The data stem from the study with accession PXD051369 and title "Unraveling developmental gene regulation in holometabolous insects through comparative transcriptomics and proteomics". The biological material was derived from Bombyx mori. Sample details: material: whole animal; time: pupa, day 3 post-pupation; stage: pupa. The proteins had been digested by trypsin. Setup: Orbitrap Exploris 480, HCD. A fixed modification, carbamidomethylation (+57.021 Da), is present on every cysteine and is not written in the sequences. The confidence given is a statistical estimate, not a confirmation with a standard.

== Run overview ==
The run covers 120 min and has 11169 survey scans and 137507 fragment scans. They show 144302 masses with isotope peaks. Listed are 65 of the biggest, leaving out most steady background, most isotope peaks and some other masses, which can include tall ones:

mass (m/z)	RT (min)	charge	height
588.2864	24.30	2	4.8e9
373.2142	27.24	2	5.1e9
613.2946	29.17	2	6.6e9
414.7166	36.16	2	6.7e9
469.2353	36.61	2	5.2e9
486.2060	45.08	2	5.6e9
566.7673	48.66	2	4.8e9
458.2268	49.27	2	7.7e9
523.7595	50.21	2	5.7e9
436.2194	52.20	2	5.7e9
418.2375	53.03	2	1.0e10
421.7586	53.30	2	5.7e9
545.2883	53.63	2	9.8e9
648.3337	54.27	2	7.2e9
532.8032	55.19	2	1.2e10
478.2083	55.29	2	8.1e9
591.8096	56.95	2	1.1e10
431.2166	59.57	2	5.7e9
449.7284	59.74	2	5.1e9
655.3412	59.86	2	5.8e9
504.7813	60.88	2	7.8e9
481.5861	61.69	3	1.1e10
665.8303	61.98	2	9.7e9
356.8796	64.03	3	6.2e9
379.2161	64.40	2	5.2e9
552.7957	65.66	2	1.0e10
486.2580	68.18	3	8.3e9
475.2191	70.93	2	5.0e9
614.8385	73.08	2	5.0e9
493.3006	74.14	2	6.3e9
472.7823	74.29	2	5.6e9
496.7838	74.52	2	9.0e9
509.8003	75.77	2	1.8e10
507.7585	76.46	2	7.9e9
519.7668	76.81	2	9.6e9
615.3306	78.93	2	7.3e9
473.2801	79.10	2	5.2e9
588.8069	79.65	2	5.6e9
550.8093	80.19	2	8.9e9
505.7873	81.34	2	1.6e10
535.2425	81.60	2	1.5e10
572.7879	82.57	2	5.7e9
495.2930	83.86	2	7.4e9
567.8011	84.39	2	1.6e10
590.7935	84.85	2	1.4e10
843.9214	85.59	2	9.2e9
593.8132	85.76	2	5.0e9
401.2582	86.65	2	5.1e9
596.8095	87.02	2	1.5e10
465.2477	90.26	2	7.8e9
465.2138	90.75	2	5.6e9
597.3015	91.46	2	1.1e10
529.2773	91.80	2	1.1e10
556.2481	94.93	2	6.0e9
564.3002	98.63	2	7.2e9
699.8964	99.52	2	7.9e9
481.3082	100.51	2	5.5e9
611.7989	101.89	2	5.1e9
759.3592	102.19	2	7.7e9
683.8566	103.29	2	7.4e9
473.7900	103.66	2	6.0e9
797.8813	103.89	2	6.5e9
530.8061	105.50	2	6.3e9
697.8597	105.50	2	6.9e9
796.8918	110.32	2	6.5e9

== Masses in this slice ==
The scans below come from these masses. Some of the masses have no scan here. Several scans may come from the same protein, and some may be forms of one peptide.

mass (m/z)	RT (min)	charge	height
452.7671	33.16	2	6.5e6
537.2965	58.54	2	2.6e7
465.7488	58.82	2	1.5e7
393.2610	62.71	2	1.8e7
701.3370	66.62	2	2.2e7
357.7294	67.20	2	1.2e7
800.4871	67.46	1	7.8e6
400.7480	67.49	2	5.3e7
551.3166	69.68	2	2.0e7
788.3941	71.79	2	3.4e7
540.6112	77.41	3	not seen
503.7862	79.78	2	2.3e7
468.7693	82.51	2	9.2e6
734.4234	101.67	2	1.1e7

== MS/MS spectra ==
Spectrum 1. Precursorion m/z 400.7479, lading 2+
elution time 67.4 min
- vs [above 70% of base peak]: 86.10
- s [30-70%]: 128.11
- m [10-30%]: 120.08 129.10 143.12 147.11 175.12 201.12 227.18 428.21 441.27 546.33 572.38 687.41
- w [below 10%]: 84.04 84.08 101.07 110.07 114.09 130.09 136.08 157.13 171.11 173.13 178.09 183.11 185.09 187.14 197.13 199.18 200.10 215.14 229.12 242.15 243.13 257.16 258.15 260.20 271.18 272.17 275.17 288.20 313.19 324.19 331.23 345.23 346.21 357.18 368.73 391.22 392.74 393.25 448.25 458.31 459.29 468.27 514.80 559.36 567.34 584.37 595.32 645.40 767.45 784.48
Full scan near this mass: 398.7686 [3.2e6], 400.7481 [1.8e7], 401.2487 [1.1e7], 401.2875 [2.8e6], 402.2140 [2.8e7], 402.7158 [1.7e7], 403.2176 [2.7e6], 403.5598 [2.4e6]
Peak labels:
- 84.04: Imm-Q-NH3
- 84.08: Imm-K-NH3
- 86.10: Imm-L/I
- 101.07: Imm-Q
- 129.10: y1-H2O
- 130.09: y1-NH3
- 147.11: y1
- 200.10: int QA
- 201.12: a2
- 229.12: b2
- 242.15: int LQ
- 260.20: y2
- 313.19: int LQA
- 324.19: b3-H2O
- 331.23: y3
- 357.18: int DLQ
- 428.21: int DLQA
- 459.29: y4
- 572.38: y5
- 687.41: y6
Suggested sequence: LDLQALK, confident
From: 5-oxoprolinase (A0A8R2GCF5)

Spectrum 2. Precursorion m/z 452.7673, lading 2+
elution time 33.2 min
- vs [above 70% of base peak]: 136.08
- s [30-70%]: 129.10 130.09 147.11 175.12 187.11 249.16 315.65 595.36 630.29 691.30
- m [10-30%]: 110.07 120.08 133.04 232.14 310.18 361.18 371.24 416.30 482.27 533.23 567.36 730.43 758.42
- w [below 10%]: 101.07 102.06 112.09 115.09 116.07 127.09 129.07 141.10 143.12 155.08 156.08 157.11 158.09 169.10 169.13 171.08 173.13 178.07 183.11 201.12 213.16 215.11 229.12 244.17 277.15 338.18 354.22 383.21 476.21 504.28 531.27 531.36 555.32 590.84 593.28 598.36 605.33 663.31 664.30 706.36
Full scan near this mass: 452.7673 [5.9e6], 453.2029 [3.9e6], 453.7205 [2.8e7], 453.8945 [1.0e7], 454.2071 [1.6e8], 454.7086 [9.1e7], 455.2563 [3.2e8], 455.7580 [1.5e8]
Peak labels:
- 102.06: Imm-E
- 112.09: Imm-R-NH3
- 129.10: y1-H2O
- 130.09: y1-NH3
- 136.08: Imm-Y
- 147.11: y1
- 310.18: y2
- 383.21: b3
- 482.27: b4
- 567.36: a5
- 595.36: b5
- 730.43: a6
- 758.42: b6
Suggested sequence: RPEVLYK, fairly confident
From: 5-oxoprolinase (A0A8R2GCF5)

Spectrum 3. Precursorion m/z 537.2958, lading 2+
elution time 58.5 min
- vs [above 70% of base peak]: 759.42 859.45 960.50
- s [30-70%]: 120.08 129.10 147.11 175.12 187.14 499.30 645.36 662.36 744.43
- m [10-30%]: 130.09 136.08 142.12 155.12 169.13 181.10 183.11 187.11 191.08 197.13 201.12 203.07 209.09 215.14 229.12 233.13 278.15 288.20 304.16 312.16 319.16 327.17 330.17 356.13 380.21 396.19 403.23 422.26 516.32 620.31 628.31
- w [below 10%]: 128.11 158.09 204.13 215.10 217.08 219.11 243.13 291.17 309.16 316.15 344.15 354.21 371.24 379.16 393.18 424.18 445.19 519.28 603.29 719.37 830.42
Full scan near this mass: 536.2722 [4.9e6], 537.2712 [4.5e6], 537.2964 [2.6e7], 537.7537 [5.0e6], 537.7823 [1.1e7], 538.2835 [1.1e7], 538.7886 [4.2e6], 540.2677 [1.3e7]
Peak labels:
- 158.09: y1-NH3
- 175.12: y1
- 187.14: a2
- 197.13: b2-H2O
- 215.14: b2
- 304.16: y2
- 312.16: b3-H2O
- 316.15: int TDV
- 330.17: b3
- 344.15: int DVE
- 403.23: y3
- 445.19: int TDVE
- 516.32: y4
- 645.36: y5
- 744.43: y6
- 859.45: y7
- 960.50: y8
Suggested sequence: ITDVEIVER, confident
From: 5-oxoprolinase (A0A8R2GCF5)

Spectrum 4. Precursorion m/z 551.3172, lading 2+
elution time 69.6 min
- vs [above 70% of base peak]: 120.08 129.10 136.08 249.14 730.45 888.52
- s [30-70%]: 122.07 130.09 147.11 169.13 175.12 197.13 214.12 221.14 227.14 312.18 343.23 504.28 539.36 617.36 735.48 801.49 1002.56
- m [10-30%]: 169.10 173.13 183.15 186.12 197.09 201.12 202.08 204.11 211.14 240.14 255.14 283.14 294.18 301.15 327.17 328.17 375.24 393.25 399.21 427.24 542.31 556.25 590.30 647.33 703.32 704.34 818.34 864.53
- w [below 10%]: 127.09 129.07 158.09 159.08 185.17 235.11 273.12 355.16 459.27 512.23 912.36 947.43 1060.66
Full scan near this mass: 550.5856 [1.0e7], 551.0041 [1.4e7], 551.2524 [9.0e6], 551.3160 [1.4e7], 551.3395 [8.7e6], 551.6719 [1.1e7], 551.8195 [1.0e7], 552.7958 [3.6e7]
Peak labels:
- 158.09: y1-NH3
- 175.12: y1
- 186.12: a2
- 197.09: b2-NH3
- 214.12: b2
- 273.12: int NSA
- 283.14: b3-H2O
- 301.15: b3
- 355.16: b4-NH3
- 375.24: y3
- 504.28: y4
- 542.31: prec-H2O++
- 617.36: y5
- 730.45: y6
- 801.49: y7
- 888.52: y8
- 1002.56: y9
Suggested sequence: VNSALIESIR, confident
From: 5-oxoprolinase (A0A8R2GCF5)

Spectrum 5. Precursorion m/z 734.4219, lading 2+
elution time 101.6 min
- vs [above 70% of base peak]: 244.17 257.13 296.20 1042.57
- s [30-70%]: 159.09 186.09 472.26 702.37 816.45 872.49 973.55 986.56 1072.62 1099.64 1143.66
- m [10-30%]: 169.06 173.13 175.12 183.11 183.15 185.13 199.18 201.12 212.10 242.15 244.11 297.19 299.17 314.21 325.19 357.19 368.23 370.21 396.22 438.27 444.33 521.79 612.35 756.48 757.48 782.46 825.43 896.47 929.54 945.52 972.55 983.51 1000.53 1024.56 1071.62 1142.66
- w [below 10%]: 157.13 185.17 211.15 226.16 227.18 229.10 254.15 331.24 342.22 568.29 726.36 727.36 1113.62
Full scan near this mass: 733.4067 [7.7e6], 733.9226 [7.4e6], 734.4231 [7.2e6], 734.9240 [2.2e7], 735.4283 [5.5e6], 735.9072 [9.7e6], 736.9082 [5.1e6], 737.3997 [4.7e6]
Peak labels:
- 175.12: y1
- 212.10: b3
- 297.19: a4
- 325.19: b4
- 368.23: a5
- 396.22: b5
- 756.48: y7
- 757.48: y7 M+1
- 972.55: y9
- 973.55: y9 M+1
- 1071.62: y10
- 1072.62: y10 M+1
- 1142.66: y11
- 1143.66: y11 M+1
Suggested sequence: GGPLAVTDANLLLGR picked at isotope +1, fairly confident
From: 5-oxoprolinase (A0A8R2GCF5)

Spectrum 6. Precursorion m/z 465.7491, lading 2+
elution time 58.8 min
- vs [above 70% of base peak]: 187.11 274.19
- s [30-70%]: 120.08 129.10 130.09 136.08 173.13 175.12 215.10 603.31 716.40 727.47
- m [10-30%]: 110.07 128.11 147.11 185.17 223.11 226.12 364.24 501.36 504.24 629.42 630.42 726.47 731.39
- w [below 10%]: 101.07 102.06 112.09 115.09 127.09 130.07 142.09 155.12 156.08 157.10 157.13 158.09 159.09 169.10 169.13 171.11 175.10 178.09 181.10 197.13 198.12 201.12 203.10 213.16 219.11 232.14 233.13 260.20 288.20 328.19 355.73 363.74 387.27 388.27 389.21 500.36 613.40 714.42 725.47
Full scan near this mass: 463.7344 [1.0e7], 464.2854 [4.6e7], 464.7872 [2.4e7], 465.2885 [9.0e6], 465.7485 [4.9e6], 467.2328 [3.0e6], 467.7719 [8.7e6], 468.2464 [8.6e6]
Peak labels:
- 112.09: Imm-R-NH3
- 158.09: y1-NH3
- 187.11: a2
- 215.10: b2
- 274.19: y2
- 328.19: b3
- 389.21: y3
- 504.24: y4
- 603.31: y5
- 716.40: y6
Suggested sequence: DVLVDDVR, confident
From: 5-oxoprolinase (A0A8R2GCF5)

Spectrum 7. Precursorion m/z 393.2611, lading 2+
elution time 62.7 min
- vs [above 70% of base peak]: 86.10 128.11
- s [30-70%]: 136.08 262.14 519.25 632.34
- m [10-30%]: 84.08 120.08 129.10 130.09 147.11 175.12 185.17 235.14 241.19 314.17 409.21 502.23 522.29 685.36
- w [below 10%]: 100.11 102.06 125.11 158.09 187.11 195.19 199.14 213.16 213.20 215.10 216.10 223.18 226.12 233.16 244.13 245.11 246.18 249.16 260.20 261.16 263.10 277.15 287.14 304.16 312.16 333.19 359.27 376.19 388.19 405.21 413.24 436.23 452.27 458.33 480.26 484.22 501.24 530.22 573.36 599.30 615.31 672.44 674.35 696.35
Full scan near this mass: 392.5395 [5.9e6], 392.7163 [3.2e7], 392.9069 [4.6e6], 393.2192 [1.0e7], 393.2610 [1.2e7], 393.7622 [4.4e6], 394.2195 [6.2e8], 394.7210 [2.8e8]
Peak labels:
- 84.08: Imm-K-NH3
- 86.10: Imm-L/I
- 129.10: y1-H2O
- 130.09: y1-NH3
- 147.11: y1
- 185.17: a2
- 213.16: b2
- 260.20: y2
- 314.17: int VDV
- 359.27: y3
- 413.24: int VDVV
- 458.33: y4
- 573.36: y5
Suggested sequence: IVDVVLK, fairly confident
From: 5-oxoprolinase (A0A8R2GCF5)

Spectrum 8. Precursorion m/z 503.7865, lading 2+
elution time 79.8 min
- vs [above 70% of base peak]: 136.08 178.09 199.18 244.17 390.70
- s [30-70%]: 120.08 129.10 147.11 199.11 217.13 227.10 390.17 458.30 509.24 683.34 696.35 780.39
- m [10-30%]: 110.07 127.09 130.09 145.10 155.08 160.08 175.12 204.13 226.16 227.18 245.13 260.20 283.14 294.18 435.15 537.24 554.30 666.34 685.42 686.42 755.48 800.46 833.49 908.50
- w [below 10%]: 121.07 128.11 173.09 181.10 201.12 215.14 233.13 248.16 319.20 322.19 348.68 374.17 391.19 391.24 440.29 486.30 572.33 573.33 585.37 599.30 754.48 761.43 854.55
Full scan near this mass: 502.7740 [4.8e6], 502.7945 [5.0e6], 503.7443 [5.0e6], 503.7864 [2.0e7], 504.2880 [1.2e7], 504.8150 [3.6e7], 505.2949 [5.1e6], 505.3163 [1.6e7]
Peak labels:
- 120.08: Imm-F
- 129.10: y1-H2O
- 130.09: y1-NH3
- 136.08: Imm-Y
- 147.11: y1
- 199.18: a2
- 226.16: y2-H2O
- 227.18: b2
- 244.17: y2
- 390.17: int PEY
- 390.70: y6++
- 391.24: y3
- 537.24: int PEYF
- 554.30: y4
- 683.34: y5
- 780.39: y6
Suggested sequence: LLPEYFPK, confident
From: 5-oxoprolinase (A0A8R2GCF5)

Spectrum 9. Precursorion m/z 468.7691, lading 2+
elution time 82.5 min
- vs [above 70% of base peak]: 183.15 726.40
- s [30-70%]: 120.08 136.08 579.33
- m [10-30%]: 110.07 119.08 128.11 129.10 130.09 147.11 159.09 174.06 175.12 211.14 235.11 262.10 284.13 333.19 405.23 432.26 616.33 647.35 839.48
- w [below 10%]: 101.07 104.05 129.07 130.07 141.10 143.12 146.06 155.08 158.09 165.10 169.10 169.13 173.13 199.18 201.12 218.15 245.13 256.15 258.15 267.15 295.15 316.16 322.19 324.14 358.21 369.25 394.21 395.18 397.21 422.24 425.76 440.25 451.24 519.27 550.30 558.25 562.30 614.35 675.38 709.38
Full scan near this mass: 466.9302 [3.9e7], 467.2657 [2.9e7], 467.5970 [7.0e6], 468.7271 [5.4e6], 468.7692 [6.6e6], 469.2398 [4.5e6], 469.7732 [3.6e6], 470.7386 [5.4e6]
Peak labels:
- 120.08: Imm-F
- 158.09: y1-NH3
- 175.12: y1
- 183.15: a2
- 211.14: b2
- 245.13: y2-NH3
- 258.15: int VAS
- 267.15: int FF-CO
- 295.15: int FF
- 316.16: y3-NH3
- 333.19: y3
- 358.21: b3
- 394.21: int FFV
- 432.26: y4
- 562.30: y5-NH3
- 579.33: y5
- 675.38: b6
- 726.40: y6
- 839.48: y7
Suggested sequence: PIFFVASR, confident
From: 5-oxoprolinase (A0A8R2GCF5)

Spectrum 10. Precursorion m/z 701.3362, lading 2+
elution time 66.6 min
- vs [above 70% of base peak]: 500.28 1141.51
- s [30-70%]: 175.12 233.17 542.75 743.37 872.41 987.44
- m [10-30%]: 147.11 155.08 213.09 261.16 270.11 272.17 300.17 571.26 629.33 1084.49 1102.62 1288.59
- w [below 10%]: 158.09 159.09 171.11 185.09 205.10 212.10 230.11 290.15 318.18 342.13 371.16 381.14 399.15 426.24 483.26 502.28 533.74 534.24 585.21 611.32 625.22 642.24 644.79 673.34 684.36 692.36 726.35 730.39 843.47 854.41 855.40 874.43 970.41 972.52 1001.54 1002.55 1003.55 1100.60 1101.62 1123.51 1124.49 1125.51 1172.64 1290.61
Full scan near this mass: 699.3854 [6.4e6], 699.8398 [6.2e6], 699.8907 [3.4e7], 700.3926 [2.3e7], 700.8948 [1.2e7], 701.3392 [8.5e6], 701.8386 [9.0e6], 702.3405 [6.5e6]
Peak labels:
- 155.08: int GP
- 158.09: y1-NH3
- 175.12: y1
- 185.09: int PD-CO
- 205.10: int FG
- 213.09: int PD
- 233.17: a2
- 261.16: b2
- 270.11: int GPD
- 290.15: y2
- 300.17: b3-H2O
- 318.18: b3
- 342.13: int PDE
- 399.15: int GPDE
- 483.26: y4-NH3
- 500.28: y4
- 533.74: y9-H2O++
- 534.24: y9-NH3++
- 542.75: y9++
- 571.26: y10++
- 611.32: y5-H2O
- 629.33: y5
- 644.79: y11++
- 726.35: y6-NH3
- 743.37: y6
- 854.41: y7-H2O
- 872.41: y7
- 970.41: y8-NH3
- 987.44: y8
- 1084.49: y9
- 1124.49: y10-NH3
- 1141.51: y10
- 1288.59: y11
Suggested sequence: IFGPDENEPLDR, confident
From: 5-oxoprolinase (A0A8R2GCF5)

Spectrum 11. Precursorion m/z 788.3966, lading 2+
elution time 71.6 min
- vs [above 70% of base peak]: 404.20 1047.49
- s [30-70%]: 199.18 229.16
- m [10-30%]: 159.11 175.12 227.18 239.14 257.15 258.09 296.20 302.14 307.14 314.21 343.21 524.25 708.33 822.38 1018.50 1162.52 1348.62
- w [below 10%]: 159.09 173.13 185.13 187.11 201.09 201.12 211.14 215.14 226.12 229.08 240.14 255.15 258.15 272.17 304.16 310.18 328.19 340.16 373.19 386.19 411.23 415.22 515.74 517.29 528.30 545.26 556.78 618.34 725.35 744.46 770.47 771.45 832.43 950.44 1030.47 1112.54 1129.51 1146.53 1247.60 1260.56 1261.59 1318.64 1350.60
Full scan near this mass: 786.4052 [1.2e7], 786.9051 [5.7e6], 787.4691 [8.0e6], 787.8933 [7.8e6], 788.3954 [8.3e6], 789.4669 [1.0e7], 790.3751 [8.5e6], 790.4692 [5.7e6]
Peak labels:
- 159.11: int SV-CO
- 173.13: int LS-CO
- 175.12: y1
- 187.11: int SV
- 199.18: a2
- 201.12: int LS
- 226.12: int PQ
- 227.18: b2
- 255.15: y2-NH3
- 272.17: y2
- 296.20: b3-H2O
- 302.14: int SVD
- 314.21: b3
- 340.16: int PQN
- 343.21: y3
- 415.22: int LSVD
- 515.74: y9-NH3++
- 524.25: y9++
- 528.30: b5
- 545.26: y5
- 708.33: y6
- 822.38: y7
- 950.44: y8
- 1030.47: y9-NH3
- 1047.49: y9
- 1162.52: y10
- 1261.59: y11
- 1348.62: y12
Suggested sequence: LLSVDPQNYSDAPR picked at isotope +1, confident
From: 5-oxoprolinase (A0A8R2GCF5)

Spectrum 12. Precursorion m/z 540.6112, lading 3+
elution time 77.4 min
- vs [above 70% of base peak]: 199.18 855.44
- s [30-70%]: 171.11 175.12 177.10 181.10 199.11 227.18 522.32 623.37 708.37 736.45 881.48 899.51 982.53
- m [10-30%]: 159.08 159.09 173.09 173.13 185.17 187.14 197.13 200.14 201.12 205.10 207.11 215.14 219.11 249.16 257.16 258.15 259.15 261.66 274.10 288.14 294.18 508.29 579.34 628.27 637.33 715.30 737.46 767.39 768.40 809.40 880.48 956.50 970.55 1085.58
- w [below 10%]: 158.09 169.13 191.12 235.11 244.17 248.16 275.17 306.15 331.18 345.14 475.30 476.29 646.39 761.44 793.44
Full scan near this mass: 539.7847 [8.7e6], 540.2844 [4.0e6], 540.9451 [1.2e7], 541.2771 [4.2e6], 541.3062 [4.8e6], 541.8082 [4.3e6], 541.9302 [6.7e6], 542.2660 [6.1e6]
Peak labels:
- 158.09: y1-NH3
- 175.12: y1
- 177.10: a2
- 205.10: b2
- 261.66: y4++
- 274.10: int SAD
- 288.14: b3-H2O
- 306.15: b3
- 345.14: int ASAD
- 522.32: y4
- 623.37: y5
- 708.37: y13++
- 736.45: y6
- 899.51: y7
- 970.55: y8
- 1085.58: y9
Suggested sequence: GFTASADAYLTPHIR, confident
From: 5-oxoprolinase (A0A8R2GCF5)

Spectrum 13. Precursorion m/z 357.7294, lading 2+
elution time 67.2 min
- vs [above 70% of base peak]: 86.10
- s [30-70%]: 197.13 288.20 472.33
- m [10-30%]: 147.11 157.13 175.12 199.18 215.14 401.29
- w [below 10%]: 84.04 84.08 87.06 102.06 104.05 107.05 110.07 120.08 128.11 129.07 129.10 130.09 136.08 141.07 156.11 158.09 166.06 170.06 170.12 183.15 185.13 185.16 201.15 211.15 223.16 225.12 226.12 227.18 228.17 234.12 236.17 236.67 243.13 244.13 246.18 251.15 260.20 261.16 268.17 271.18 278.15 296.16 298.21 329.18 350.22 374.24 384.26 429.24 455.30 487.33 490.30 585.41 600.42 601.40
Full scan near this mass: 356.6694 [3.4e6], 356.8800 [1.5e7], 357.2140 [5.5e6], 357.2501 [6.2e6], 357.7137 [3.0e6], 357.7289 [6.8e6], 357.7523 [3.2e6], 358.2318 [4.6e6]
Peak labels:
- 84.08: Imm-K-NH3
- 86.10: Imm-L/I
- 87.06: Imm-N
- 129.10: y1-H2O
- 130.09: y1-NH3
- 147.11: y1
- 199.18: a2
- 227.18: b2
- 244.13: y3-NH3
- 261.16: y3
- 374.24: y4
Suggested sequence: IINLGGK, fairly confident
From: 5-oxoprolinase (A0A8R2GCF5)

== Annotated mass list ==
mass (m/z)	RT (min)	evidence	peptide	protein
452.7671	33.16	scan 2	RPEVLYK	5-oxoprolinase (A0A8R2GCF5)
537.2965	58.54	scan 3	ITDVEIVER	5-oxoprolinase (A0A8R2GCF5)
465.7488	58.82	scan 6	DVLVDDVR	5-oxoprolinase (A0A8R2GCF5)
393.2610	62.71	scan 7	IVDVVLK	5-oxoprolinase (A0A8R2GCF5)
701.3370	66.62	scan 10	IFGPDENEPLDR	5-oxoprolinase (A0A8R2GCF5)
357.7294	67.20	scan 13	IINLGGK	5-oxoprolinase (A0A8R2GCF5)
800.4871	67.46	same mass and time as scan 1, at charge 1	LDLQALK	5-oxoprolinase (A0A8R2GCF5)
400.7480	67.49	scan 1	LDLQALK	5-oxoprolinase (A0A8R2GCF5)
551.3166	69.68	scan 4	VNSALIESIR	5-oxoprolinase (A0A8R2GCF5)
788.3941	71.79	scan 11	LLSVDPQNYSDAPR picked at isotope +1	5-oxoprolinase (A0A8R2GCF5)
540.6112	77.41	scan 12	GFTASADAYLTPHIR	5-oxoprolinase (A0A8R2GCF5)
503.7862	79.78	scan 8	LLPEYFPK	5-oxoprolinase (A0A8R2GCF5)
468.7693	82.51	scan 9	PIFFVASR	5-oxoprolinase (A0A8R2GCF5)
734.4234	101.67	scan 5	GGPLAVTDANLLLGR picked at isotope +1	5-oxoprolinase (A0A8R2GCF5)

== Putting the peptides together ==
- Scans 1, 2, 3, 4, 5, 6, 7, 8, 9, 10, 11, 12 and 13: 13 peptides of 5-oxoprolinase (A0A8R2GCF5). These scans cover residues 32-45, 66-75, 122-128, 178-184, 236-250, 390-424, 629-636, 848-855, 1088-1094, 1147-1155 and 1228-1234 of its 1290 residues.